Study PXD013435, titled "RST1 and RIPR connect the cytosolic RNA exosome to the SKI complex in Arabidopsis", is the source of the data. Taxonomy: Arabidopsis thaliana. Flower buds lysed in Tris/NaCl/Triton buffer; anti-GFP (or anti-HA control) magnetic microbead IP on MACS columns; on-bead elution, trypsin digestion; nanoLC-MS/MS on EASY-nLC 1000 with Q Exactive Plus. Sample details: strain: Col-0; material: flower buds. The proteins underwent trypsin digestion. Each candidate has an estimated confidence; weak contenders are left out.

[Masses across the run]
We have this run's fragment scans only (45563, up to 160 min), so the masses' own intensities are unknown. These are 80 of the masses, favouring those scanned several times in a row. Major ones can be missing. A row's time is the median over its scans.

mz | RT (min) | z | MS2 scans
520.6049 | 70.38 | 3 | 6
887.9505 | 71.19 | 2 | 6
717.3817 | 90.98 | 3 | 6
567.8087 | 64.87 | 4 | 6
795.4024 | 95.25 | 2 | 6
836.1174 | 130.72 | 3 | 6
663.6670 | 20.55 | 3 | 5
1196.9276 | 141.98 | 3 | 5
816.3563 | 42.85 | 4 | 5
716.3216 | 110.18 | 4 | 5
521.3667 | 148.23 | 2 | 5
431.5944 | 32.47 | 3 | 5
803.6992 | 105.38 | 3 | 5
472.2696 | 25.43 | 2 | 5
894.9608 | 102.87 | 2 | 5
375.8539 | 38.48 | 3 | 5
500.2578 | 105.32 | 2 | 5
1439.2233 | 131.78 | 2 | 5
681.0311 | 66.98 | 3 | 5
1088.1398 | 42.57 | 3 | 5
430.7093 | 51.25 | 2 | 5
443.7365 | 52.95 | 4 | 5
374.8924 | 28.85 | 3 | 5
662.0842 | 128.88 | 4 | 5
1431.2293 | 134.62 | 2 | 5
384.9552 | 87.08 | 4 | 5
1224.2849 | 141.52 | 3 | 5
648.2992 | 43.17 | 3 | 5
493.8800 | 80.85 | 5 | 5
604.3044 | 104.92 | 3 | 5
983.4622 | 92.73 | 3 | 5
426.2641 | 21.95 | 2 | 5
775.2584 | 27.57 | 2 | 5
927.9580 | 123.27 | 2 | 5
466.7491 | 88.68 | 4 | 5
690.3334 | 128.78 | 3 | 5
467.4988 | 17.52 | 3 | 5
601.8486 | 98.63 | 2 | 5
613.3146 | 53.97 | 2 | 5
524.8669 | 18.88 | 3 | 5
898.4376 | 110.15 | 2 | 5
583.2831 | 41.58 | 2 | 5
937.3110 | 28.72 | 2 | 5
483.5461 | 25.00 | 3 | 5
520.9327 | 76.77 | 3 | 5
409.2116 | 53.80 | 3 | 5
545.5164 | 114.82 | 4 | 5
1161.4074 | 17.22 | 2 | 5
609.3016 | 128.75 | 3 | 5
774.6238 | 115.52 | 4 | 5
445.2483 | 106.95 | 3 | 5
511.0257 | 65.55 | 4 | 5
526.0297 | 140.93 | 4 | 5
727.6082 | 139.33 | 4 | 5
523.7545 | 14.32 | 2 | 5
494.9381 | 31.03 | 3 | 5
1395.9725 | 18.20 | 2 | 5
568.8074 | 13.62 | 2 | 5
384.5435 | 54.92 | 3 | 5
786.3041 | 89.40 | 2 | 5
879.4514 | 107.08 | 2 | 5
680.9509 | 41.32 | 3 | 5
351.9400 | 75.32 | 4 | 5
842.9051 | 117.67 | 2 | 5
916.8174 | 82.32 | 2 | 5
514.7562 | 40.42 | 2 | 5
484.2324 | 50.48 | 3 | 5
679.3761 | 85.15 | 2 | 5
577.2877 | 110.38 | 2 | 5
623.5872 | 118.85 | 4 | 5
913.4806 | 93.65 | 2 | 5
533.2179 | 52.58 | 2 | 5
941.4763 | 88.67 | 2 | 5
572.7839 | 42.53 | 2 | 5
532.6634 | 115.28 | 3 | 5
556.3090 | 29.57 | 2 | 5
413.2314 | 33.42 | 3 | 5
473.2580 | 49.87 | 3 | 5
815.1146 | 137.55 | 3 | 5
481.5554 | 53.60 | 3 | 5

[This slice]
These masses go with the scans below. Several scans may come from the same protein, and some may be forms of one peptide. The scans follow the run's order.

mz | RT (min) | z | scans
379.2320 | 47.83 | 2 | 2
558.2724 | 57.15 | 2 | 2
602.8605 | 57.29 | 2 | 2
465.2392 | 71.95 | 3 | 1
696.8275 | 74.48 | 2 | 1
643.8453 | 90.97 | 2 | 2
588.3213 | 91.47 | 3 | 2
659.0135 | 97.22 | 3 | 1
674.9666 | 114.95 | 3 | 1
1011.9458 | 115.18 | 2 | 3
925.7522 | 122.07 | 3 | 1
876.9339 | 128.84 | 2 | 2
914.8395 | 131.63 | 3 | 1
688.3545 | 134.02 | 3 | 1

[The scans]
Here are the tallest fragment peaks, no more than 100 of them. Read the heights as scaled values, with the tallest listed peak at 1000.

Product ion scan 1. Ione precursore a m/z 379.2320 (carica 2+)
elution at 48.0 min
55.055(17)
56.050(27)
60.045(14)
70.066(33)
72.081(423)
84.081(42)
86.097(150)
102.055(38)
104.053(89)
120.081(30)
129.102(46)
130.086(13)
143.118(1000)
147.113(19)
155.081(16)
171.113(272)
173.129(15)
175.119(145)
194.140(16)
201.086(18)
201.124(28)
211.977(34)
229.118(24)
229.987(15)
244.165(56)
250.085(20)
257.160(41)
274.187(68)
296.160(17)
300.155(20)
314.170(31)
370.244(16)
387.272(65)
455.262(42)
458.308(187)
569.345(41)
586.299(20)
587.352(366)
Sequence: AVEALVR (85%) / anything else (15%)
From: Dynamin-like protein ARC5 (ARC5, Q84N64)
Fragment ions:
y1: 175.119
y2: 274.187
y3: 387.272
y4: 458.308
y5: 587.352
b2: 171.113
b3: 300.155
y2-17: 257.160
y3-17: 370.244
y5-18: 569.345
a2: 143.118
internal EA: 201.086
internal VE-28: 201.124
internal VE: 229.118
internal EAL-18: 296.160
internal EAL: 314.170
immonium V: 72.081
immonium L/I: 86.097
immonium E: 102.055

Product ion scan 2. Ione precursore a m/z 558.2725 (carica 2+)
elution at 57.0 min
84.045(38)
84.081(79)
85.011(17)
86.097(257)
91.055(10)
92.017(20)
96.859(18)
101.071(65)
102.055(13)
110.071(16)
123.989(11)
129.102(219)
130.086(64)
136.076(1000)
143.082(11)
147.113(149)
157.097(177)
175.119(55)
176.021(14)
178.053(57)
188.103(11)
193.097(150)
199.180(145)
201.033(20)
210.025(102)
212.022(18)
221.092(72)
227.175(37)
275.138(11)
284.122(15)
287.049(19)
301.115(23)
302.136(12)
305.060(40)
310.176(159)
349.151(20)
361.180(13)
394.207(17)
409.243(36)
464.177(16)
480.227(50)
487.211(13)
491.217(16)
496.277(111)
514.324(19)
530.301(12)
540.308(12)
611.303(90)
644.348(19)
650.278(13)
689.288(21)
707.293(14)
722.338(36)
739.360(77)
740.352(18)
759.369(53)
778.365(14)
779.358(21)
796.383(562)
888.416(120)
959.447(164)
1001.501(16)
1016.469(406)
Sequence: VGYGQDSVYK (99%)
From: Dynamin-like protein ARC5 (ARC5, Q84N64)
Fragment ions:
y1: 147.113
y2: 310.176
y3: 409.243
y4: 496.277
y5: 611.303
y6: 739.360
y7: 796.383
y8: 959.447
y8(2+): 480.227
y9: 1016.469
b2: 157.097
b7: 707.293
y1-17: 130.086
y6-17: 722.338
y6-18(2+): 361.180
y7-18: 778.365
y7-17: 779.358
b7-18: 689.288
a2: 129.102
internal GY-28: 193.097
internal GY: 221.092
internal DSV-18: 284.122
internal GQD: 301.115
internal DSV: 302.136
internal YGQ: 349.151
internal YGQD: 464.177
immonium Q-17: 84.045
immonium K-17: 84.081
immonium Q: 101.071
immonium Y: 136.076

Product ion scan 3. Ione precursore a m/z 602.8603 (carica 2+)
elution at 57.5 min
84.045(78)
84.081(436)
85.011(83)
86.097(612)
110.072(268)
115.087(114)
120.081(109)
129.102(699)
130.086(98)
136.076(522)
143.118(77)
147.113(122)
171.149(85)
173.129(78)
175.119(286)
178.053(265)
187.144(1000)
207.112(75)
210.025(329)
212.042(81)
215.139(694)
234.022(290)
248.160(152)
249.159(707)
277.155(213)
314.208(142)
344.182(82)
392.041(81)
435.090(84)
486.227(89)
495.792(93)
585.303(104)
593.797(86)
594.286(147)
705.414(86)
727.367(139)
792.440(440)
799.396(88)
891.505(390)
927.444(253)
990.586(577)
Sequence: TIVVSTKLDTK (95%)
From: Dynamin-like protein ARC5 (ARC5, Q84N64)
Fragment ions:
y1: 147.113
y2: 248.160
y6: 705.414
y7: 792.440
y8: 891.505
y9: 990.586
y9(2+): 495.792
b2: 215.139
b3: 314.208
y1-18: 129.102
y1-17: 130.086
a2: 187.144
immonium K-17: 84.081
immonium L/I: 86.097

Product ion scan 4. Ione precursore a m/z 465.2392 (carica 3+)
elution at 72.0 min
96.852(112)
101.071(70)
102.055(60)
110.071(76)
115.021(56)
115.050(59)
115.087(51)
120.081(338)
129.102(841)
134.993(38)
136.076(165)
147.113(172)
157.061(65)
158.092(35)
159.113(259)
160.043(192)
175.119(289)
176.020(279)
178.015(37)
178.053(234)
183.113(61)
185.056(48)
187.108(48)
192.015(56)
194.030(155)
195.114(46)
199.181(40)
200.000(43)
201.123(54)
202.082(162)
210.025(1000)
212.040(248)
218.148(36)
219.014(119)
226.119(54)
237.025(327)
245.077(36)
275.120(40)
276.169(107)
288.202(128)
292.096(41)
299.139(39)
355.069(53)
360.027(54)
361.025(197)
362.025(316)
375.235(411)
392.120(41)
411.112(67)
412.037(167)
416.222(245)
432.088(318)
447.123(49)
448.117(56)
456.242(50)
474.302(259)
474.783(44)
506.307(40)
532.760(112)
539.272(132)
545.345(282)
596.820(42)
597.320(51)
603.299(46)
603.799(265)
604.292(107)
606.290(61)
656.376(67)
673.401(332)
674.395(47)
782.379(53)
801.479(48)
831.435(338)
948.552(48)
Sequence: SNDEFKQAVSLR (99%)
From: Dynamin-like protein ARC5 (ARC5, Q84N64)
Fragment ions:
y1: 175.119
y2: 288.202
y3: 375.235
y4: 474.302
y5: 545.345
y6: 673.401
y7: 801.479
y8: 948.552
y8(2+): 474.783
y10(2+): 596.820
b2: 202.082
y1-17: 158.092
y6-17: 656.376
b2-17: 185.056
immonium Q: 101.071
immonium E: 102.055
immonium F: 120.081
y10(2+) iso1: 597.320

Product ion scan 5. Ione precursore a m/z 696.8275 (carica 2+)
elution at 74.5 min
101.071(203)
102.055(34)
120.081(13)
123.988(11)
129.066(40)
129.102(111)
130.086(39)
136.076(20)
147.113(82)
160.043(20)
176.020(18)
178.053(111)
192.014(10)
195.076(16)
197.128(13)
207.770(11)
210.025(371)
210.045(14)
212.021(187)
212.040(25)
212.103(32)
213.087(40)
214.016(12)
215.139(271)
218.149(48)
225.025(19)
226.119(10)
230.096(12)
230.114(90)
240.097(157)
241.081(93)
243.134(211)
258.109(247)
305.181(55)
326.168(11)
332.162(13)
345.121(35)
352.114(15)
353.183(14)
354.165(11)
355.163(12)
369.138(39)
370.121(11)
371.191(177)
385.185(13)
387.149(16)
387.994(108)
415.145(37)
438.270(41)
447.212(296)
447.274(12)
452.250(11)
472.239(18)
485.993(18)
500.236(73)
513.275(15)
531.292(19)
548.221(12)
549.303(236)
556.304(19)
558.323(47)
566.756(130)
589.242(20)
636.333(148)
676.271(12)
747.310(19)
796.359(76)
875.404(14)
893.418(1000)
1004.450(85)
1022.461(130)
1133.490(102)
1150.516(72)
Sequence: LEQEPC[+57.0215]SPFSAK (99%)
From: Dynamin-like protein ARC5 (ARC5, Q84N64)
Fragment ions:
y1: 147.113
y2: 218.149
y3: 305.181
y4: 452.250
y5: 549.303
y6: 636.333
y7: 796.359
y8: 893.418
y8(2+): 447.212
y9: 1022.461
y10: 1150.516
b2: 243.134
b3: 371.191
b4: 500.236
y1-18: 129.102
y1-17: 130.086
y5-18: 531.292
y8-18: 875.404
y9-18: 1004.450
y10-17: 1133.490
y10-18(2+): 566.756
b3-18: 353.183
b3-17: 354.165
a2: 215.139
a4: 472.239
internal EQ-28: 230.114
internal EQ-18: 240.097
internal EQ: 258.109
internal SPF: 332.162
internal PC[+57.0215]S: 345.121
internal QEP: 355.163
internal EQE-18: 369.138
internal EQE: 387.149
internal PC[+57.0215]SPF: 589.242
internal PC[+57.0215]SPFS: 676.271
immonium Q: 101.071
immonium E: 102.055
immonium F: 120.081

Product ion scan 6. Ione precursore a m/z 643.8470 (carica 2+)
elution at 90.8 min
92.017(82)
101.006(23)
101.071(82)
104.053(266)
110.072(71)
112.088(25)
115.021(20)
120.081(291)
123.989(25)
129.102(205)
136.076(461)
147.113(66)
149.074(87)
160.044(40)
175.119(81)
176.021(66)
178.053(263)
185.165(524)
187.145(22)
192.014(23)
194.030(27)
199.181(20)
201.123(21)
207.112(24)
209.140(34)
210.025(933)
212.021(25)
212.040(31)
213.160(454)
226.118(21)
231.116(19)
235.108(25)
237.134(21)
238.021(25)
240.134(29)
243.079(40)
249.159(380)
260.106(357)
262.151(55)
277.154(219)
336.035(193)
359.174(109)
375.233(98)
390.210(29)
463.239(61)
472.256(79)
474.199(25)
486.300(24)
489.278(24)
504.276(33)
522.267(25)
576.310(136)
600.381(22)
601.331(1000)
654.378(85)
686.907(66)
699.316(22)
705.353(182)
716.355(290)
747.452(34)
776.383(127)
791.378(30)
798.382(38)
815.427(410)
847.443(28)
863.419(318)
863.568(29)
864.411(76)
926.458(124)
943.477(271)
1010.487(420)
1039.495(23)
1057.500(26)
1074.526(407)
Sequence: IVMQVDPELSR (90%)
From: Dynamin-like protein ARC5 (ARC5, Q84N64)
Fragment ions:
y1: 175.119
y2: 262.151
y3: 375.233
y4: 504.276
y5: 601.331
y6: 716.355
y7: 815.427
y8: 943.477
y9: 1074.526
b2: 213.160
b4: 472.256
y8-17: 926.458
y8-18(2+): 463.239
y9-17: 1057.500
a2: 185.165
internal LS: 201.123
internal VM: 231.116
internal MQ: 260.106
internal VMQ: 359.174
internal MQVD: 474.199
immonium Q: 101.071
immonium M: 104.053
immonium R-17: 112.088
Looks chimeric with: YLFSAESVSQR/2 at m/z 643.82, with b2 277.154, y3 390.210, y4 489.278, y5 576.310, y6 705.353, y8 863.419, y9 1010.487

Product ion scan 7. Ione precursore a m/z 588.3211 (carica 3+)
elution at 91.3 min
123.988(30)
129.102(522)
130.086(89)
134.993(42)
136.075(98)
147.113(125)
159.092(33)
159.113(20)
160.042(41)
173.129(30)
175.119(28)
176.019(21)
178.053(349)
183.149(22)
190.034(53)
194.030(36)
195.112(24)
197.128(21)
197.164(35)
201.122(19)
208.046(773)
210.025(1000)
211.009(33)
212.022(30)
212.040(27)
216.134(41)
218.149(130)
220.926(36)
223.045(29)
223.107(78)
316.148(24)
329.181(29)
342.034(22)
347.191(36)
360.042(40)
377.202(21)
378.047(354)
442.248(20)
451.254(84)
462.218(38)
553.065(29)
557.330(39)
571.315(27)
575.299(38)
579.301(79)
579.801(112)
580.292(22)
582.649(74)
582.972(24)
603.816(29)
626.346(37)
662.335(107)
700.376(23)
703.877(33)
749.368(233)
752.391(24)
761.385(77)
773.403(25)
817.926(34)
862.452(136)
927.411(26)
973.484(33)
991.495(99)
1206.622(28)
Sequence: KLDTVSKELSSLDEAK (99%)
From: Dynamin-like protein ARC5 (ARC5, Q84N64)
Fragment ions:
y1: 147.113
y2: 218.149
y3: 347.191
y4: 462.218
y5: 575.299
y6: 662.335
y7: 749.368
y8: 862.452
y9: 991.495
y11: 1206.622
y11(2+): 603.816
y13(2+): 703.877
y14(2+): 761.385
y15(2+): 817.926
b5: 557.330
b8(2+): 451.254
b14(2+): 773.403
y1-18: 129.102
y1-17: 130.086
y2-17: 201.122
y3-18: 329.181
y9-18: 973.484
b6-18: 626.346
b8-18(2+): 442.248
b13-17(2+): 700.376
prec-17(3+): 582.649
internal DTV: 316.148

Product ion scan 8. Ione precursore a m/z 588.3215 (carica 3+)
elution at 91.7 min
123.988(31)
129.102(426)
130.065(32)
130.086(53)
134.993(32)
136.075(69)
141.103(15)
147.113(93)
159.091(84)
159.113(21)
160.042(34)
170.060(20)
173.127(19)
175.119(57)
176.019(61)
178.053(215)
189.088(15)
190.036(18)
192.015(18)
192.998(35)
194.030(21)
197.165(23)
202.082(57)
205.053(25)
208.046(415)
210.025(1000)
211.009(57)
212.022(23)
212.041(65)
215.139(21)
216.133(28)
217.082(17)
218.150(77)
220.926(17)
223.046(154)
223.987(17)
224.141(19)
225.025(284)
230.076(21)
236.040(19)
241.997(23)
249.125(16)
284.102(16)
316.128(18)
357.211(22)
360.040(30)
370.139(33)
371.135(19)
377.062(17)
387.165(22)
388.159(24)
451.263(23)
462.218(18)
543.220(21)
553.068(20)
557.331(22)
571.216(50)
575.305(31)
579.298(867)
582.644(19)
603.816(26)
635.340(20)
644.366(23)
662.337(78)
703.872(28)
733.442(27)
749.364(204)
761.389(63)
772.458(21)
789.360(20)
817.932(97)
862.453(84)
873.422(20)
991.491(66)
Same precursor as scan 7 and at about the same time. The peaks in common include scan 7's y6, y7, y8, y9, y11(2+), y13(2+), y14(2+) and y15(2+).
Sequence: KLDTVSKELSSLDEAK (99%)
From: Dynamin-like protein ARC5 (ARC5, Q84N64)
Fragment ions:
y1: 147.113
y2: 218.150
y4: 462.218
y5: 575.305
y6: 662.337
y7: 749.364
y8: 862.453
y9: 991.491
y11(2+): 603.816
y13(2+): 703.872
y14(2+): 761.389
y15(2+): 817.932
b3: 357.211
b5: 557.331
b6: 644.366
b7: 772.458
y1-18: 129.102
y1-17: 130.086
prec-17(3+): 582.644

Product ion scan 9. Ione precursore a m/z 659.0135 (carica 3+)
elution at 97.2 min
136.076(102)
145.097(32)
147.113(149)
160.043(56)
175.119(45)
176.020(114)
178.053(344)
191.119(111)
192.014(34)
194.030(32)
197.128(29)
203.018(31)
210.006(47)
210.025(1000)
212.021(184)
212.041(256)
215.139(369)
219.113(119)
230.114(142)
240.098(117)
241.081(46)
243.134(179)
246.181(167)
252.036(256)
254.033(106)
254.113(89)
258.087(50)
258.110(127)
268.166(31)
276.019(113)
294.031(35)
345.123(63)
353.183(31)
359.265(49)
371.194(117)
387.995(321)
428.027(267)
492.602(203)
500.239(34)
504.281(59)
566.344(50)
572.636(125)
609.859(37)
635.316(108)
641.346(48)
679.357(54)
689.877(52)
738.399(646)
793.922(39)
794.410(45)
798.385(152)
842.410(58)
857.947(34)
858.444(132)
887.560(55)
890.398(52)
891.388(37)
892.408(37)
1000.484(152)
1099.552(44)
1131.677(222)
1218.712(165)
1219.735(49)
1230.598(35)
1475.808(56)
Compared with scan 5, the neutral mass is about 582.38 Da heavier. Shared peaks include scan 5's b2, b3, b4 and y1. Shifted by that mass, divided by the ion's charge: scan 5's y3 to 887.560 (y8 here), y5 to 1131.677 (y10 here), y6 to 1218.712 (y11 here), y8 to 1475.808 (y13 here), y8(2+) to 738.399 (y13(2+) here).
Sequence: LEQEPC[+57.0215]SPFSAKEIIVK (99%)
From: Dynamin-like protein ARC5 (ARC5, Q84N64)
Fragment ions:
y1: 147.113
y2: 246.181
y3: 359.265
y8: 887.560
y10: 1131.677
y10(2+): 566.344
y11: 1218.712
y11(2+): 609.859
y12(2+): 689.877
y13: 1475.808
y13(2+): 738.399
b2: 243.134
b3: 371.194
b4: 500.239
y14-18(2+): 793.922
y14-17(2+): 794.410
y15-18(2+): 857.947
y15-17(2+): 858.444
b3-18: 353.183
a2: 215.139
internal PC[+57.0215]S: 345.123

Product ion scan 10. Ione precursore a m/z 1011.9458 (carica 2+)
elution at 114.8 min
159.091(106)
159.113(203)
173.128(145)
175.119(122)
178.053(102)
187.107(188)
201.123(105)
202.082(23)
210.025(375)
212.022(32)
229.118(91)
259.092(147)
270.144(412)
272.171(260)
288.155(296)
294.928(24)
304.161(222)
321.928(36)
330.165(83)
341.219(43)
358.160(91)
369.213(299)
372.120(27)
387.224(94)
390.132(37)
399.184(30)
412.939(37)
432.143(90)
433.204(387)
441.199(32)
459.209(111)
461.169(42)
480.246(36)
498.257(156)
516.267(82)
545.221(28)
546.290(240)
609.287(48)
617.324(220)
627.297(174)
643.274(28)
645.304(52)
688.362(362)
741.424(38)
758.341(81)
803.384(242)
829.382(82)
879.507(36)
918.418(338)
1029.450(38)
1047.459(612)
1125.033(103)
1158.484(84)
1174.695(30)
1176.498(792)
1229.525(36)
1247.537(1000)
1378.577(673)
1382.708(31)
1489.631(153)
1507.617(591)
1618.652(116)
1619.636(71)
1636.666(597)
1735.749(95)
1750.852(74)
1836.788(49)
Sequence: SVTVEEMAEEDDAAIEER (99%)
From: Dynamin-like protein ARC5 (ARC5, Q84N64)
Fragment ions:
y1: 175.119
y2: 304.161
y3: 433.204
y4: 546.290
y5: 617.324
y6: 688.362
y7: 803.384
y8: 918.418
y9: 1047.459
y10: 1176.498
y11: 1247.537
y12: 1378.577
y13: 1507.617
y14: 1636.666
y15: 1735.749
y16: 1836.788
b2: 187.107
b3: 288.155
b4: 387.224
b5: 516.267
b6: 645.304
y9-18: 1029.450
y10-18: 1158.484
y11-18: 1229.525
y14-18: 1618.652
y14-17: 1619.636
b3-18: 270.144
b4-18: 369.213
b5-18: 498.257
b6-18: 627.297
b7-18: 758.341
b8-18: 829.382
a2: 159.113
internal VT-28: 173.128
internal VT: 201.123
internal VE: 229.118
internal EE: 259.092
internal TVE: 330.165
internal VEE: 358.160
internal EEM-18: 372.120
internal EEM: 390.132
internal TVEE: 459.209
internal EEMA: 461.169

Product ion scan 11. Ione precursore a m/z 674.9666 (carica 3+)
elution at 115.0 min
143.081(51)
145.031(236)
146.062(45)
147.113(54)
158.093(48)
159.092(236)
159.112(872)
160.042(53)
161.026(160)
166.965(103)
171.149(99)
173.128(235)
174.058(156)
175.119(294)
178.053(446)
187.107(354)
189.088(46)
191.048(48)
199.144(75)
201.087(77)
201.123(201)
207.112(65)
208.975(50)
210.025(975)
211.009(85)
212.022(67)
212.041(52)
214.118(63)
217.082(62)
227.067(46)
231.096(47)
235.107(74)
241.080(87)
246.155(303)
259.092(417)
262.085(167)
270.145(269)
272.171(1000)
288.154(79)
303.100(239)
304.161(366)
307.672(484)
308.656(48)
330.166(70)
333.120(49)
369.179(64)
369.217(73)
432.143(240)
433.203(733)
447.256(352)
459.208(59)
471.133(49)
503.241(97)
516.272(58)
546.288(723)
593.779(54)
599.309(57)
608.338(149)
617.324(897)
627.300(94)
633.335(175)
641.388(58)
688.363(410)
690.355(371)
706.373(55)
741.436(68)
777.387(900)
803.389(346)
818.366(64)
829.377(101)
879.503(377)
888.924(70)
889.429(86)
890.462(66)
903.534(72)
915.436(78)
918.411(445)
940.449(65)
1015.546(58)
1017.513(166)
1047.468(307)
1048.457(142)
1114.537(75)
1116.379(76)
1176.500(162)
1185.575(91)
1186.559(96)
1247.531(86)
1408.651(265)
The same neutral mass as scan 10, in a different charge state and at about the same time. The peaks in common include scan 10's y4, y5, y6, y7, y8, y9, y10 and y11.
Sequence: SVTVEEMAEEDDAAIEER (99%)
From: Dynamin-like protein ARC5 (ARC5, Q84N64)
Fragment ions:
y1: 175.119
y2: 304.161
y3: 433.203
y4: 546.288
y5: 617.324
y6: 688.363
y7: 803.389
y8: 918.411
y9: 1047.468
y10: 1176.500
y11: 1247.531
b2: 187.107
b3: 288.154
b5: 516.272
y1-17: 158.093
y5-18: 599.309
b3-18: 270.145
b4-18: 369.217
b6-18: 627.300
b8-18: 829.377
a2: 159.112
internal TVE: 330.166
internal TVEE: 459.208

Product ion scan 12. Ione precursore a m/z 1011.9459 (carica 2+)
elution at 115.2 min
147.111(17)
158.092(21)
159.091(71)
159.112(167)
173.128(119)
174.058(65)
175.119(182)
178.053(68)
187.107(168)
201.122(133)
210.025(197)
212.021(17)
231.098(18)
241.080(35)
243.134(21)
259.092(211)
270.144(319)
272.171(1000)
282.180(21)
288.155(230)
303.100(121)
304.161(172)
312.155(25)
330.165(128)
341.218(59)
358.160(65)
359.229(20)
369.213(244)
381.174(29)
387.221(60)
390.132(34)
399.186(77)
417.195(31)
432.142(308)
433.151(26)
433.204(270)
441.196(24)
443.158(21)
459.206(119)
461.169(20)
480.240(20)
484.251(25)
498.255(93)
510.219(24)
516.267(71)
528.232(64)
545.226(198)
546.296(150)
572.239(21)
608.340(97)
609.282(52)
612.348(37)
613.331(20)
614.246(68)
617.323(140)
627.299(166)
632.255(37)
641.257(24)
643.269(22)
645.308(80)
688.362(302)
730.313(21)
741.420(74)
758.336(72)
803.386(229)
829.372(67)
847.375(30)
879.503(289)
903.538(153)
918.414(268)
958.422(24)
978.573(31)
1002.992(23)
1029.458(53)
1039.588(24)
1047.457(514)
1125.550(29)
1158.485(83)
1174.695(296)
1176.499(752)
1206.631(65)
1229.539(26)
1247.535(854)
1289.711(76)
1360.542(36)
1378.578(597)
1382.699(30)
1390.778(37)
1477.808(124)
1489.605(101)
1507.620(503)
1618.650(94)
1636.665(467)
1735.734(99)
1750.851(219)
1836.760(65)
The same precursor as scan 10 and at about the same time. The peaks in common include scan 10's y9, y10, y11, y12, y13, y14, y15 and y16.
Sequence: SVTVEEMAEEDDAAIEER (99%)
From: Dynamin-like protein ARC5 (ARC5, Q84N64)
Fragment ions:
y1: 175.119
y2: 304.161
y3: 433.204
y5: 617.323
y6: 688.362
y7: 803.386
y8: 918.414
y9: 1047.457
y10: 1176.499
y11: 1247.535
y12: 1378.578
y13: 1507.620
y14: 1636.665
y15: 1735.734
y16: 1836.760
b2: 187.107
b3: 288.155
b4: 387.221
b5: 516.267
b6: 645.308
y1-17: 158.092
y10-18: 1158.485
y13-18: 1489.605
y14-18: 1618.650
b3-18: 270.144
b4-18: 369.213
b5-18: 498.255
b6-18: 627.299
b7-18: 758.336
b8-18: 829.372
b9-18: 958.422
a2: 159.112
a4: 359.229
internal VT-28: 173.128
internal VT: 201.122
internal EE-28: 231.098
internal EE-18: 241.080
internal IE: 243.134
internal EE: 259.092
internal TVE-18: 312.155
internal TVE: 330.165
internal VEE: 358.160
internal EEM: 390.132
internal TVEE: 459.206
internal EEMA: 461.169

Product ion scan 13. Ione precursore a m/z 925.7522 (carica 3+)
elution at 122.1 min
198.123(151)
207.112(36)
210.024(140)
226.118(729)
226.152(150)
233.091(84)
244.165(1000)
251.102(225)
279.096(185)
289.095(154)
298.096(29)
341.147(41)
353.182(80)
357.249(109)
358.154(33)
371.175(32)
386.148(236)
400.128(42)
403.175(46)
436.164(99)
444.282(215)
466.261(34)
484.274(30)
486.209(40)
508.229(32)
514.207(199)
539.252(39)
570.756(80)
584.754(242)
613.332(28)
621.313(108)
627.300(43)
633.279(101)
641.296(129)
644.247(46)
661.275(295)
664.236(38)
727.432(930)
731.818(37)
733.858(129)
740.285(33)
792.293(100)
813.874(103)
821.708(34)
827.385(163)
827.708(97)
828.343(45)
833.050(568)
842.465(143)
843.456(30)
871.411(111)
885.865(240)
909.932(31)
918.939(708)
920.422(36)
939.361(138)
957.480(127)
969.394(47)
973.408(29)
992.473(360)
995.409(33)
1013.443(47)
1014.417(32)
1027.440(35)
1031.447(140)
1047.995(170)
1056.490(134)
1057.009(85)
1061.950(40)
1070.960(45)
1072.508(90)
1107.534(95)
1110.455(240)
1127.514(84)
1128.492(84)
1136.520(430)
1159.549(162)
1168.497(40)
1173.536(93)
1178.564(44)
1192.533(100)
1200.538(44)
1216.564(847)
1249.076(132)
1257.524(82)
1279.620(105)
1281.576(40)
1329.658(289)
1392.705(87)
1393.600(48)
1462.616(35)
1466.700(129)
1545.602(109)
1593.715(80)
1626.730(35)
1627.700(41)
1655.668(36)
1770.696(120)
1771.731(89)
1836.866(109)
Sequence: YDPQC[+57.0215]QFPLC[+57.0215]HLGSDDDPSVSLPK (99%)
From: Dynamin-like protein ARC5 (ARC5, Q84N64)
Fragment ions:
y2: 244.165
y3: 357.249
y4: 444.282
y7: 727.432
y8: 842.465
y9: 957.480
y10: 1072.508
y11: 1159.549
y12: 1216.564
y13: 1329.658
y14: 1466.700
y14(2+): 733.858
y15: 1626.730
y15(2+): 813.874
y17: 1836.866
y17(2+): 918.939
y18(2+): 992.473
y19(2+): 1056.490
y20(2+): 1136.520
y21(2+): 1200.538
y22(2+): 1249.076
y22(3+): 833.050
b2: 279.096
b5: 664.236
b6: 792.293
b7: 939.361
y2-18: 226.152
y17-18(2+): 909.932
y19-17(2+): 1047.995
y20-18(2+): 1127.514
b22-18(2+): 1257.524
a2: 251.102
internal PQ-28: 198.123
internal PQ: 226.118
internal QC[+57.0215]: 289.095
internal C[+57.0215]H: 298.096
internal DPQ: 341.147
internal PLC[+57.0215]: 371.175
internal PQC[+57.0215]: 386.148
internal C[+57.0215]QF: 436.164
internal PSVSL: 484.274
internal PLC[+57.0215]H: 508.229
internal PQC[+57.0215]Q: 514.207
internal PLC[+57.0215]HL: 621.313
internal PQC[+57.0215]QF: 661.275

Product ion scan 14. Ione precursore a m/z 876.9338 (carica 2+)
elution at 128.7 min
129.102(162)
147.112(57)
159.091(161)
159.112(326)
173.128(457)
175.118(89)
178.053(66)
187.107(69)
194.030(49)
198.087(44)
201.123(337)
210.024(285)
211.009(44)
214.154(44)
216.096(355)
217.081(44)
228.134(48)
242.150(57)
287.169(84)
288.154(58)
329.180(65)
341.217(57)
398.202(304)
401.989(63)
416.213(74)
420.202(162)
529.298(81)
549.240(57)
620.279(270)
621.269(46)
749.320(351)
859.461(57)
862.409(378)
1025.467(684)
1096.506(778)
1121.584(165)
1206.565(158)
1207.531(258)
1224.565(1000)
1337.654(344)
Sequence: SLSQIQAYIEAENMR (99%)
From: Dynamin-like protein ARC5 (ARC5, Q84N64)
Fragment ions:
y1: 175.118
y3: 420.202
y4: 549.240
y5: 620.279
y6: 749.320
y7: 862.409
y8: 1025.467
y9: 1096.506
y10: 1224.565
y11: 1337.654
b2: 201.123
b3: 288.154
b4: 416.213
b5: 529.298
y10-18: 1206.565
y10-17: 1207.531
b4-18: 398.202
a2: 173.128
internal SQ-18: 198.087
internal QI-28: 214.154
internal SQ: 216.096
internal QI: 242.150
internal LSQ: 329.180

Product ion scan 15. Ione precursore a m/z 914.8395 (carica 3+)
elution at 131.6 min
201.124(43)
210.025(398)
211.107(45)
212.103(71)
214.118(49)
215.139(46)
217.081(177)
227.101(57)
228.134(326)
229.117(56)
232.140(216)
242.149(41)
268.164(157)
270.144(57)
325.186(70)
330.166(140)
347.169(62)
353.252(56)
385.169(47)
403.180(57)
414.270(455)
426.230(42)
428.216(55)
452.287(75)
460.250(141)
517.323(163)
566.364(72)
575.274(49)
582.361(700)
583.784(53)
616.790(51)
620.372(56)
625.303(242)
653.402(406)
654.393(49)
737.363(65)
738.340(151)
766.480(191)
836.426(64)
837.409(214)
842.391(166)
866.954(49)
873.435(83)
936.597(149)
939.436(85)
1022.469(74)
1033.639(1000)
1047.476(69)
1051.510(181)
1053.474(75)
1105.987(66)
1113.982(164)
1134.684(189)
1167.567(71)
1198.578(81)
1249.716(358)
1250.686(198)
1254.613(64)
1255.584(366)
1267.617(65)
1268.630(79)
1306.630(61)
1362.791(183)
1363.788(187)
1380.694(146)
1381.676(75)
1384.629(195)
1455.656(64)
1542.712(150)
Sequence: VQYKYC[+57.0215]PNLTIIDTPGLIAPAPGLK (99%)
From: Dynamin-like protein ARC5 (ARC5, Q84N64)
Fragment ions:
y4: 414.270
y6: 582.361
y7: 653.402
y8: 766.480
y10: 936.597
y11: 1033.639
y11(2+): 517.323
y12: 1134.684
y13: 1249.716
y14: 1362.791
b2: 228.134
b6: 842.391
b7: 939.436
b8: 1053.474
b9(2+): 583.784
b10: 1267.617
b11: 1380.694
b2-17: 211.107
b9-17(2+): 575.274
b10-18(2+): 625.303
internal ID-28: 201.124
internal PN: 212.103
internal LT: 215.139
internal DT: 217.081
internal ID: 229.117
internal PGL: 268.164
internal PNL: 325.186
internal IDT: 330.166
internal PNLT: 426.230
internal PGLIA: 452.287
b10 iso1: 1268.630
y14 iso1: 1363.788

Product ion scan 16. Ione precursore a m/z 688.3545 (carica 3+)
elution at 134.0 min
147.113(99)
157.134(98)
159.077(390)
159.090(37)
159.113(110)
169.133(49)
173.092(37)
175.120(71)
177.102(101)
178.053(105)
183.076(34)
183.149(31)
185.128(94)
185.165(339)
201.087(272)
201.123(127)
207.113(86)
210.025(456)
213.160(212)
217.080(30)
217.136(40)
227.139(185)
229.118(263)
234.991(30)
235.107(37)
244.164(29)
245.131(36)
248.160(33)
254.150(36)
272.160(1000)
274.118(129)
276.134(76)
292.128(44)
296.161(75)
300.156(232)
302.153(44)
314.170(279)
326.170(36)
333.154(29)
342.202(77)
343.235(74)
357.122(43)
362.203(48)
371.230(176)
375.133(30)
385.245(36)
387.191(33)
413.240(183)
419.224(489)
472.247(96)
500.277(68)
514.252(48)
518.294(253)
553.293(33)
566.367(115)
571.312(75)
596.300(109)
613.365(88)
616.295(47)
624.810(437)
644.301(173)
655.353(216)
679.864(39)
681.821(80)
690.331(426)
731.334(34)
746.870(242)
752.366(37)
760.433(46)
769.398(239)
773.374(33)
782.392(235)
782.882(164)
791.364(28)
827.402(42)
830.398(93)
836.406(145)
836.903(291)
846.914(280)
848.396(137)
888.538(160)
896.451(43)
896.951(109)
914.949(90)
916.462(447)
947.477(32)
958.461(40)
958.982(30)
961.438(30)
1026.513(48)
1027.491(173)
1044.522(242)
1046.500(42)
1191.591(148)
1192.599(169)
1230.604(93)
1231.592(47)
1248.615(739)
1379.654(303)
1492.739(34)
Sequence: SALVEALMGFQFNHVGGGTK (99%)
From: Dynamin-like protein ARC5 (ARC5, Q84N64)
Fragment ions:
y1: 147.113
y2: 248.160
y4: 362.203
y5: 419.224
y6: 518.294
y7: 655.353
y8: 769.398
y9: 916.462
y10: 1044.522
y11: 1191.591
y11(2+): 596.300
y12: 1248.615
y12(2+): 624.810
y13: 1379.654
y13(2+): 690.331
y14: 1492.739
y14(2+): 746.870
y15(2+): 782.392
y16(2+): 846.914
y17(2+): 896.451
b2: 159.077
b3: 272.160
b4: 371.230
b5: 500.277
b6: 571.312
b14(2+): 773.374
y4-17(2+): 173.092
y8-17: 752.366
y10-18: 1026.513
y10-17: 1027.491
y10-17(2+): 514.252
y12-18: 1230.604
y12-17: 1231.592
y12-17(2+): 616.295
y13-17(2+): 681.821
b3-18: 254.150
b6-18: 553.293
a3: 244.164
a4: 343.235
internal AL-28: 157.134
internal EA-18: 183.076
internal AL: 185.128
internal LV-28: 185.165
internal EA: 201.087
internal VE-28: 201.123
internal LV: 213.160
internal LM-28: 217.136
internal VE: 229.118
internal LM: 245.131
internal FQ: 276.134
internal EAL-18: 296.161
internal VEA: 300.156
internal LMG: 302.153
internal EAL: 314.170
internal GFQ: 333.154
internal LVE: 342.202
internal ALVE: 413.240
y11 iso1: 1192.599

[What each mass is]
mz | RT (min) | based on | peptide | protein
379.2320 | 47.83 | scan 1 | AVEALVR | ARC5
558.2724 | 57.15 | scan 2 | VGYGQDSVYK | ARC5
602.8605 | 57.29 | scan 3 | TIVVSTKLDTK | ARC5
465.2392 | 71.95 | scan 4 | SNDEFKQAVSLR | ARC5
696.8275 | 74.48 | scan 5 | LEQEPC[+57.0215]SPFSAK | ARC5
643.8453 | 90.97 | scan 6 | IVMQVDPELSR | ARC5
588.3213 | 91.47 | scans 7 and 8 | KLDTVSKELSSLDEAK | ARC5
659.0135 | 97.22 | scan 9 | LEQEPC[+57.0215]SPFSAKEIIVK | ARC5
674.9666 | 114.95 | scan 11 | SVTVEEMAEEDDAAIEER | ARC5
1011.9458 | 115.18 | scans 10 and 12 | SVTVEEMAEEDDAAIEER | ARC5
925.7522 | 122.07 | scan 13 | YDPQC[+57.0215]QFPLC[+57.0215]HLGSDDDPSVSLPK | ARC5
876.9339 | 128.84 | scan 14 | SLSQIQAYIEAENMR | ARC5
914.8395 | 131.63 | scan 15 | VQYKYC[+57.0215]PNLTIIDTPGLIAPAPGLK | ARC5
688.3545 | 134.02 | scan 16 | SALVEALMGFQFNHVGGGTK | ARC5

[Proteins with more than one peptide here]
- Scans 1, 2, 3, 4, 5, 6, 7, 8, 9, 10, 11, 12, 13, 14, 15 and 16: 13 peptides of Dynamin-like protein ARC5 (ARC5, Q84N64). These scans cover residues 8-25, 62-81, 92-172, 182-188, 215-236, 276-297 and 359-374 of its 777 residues.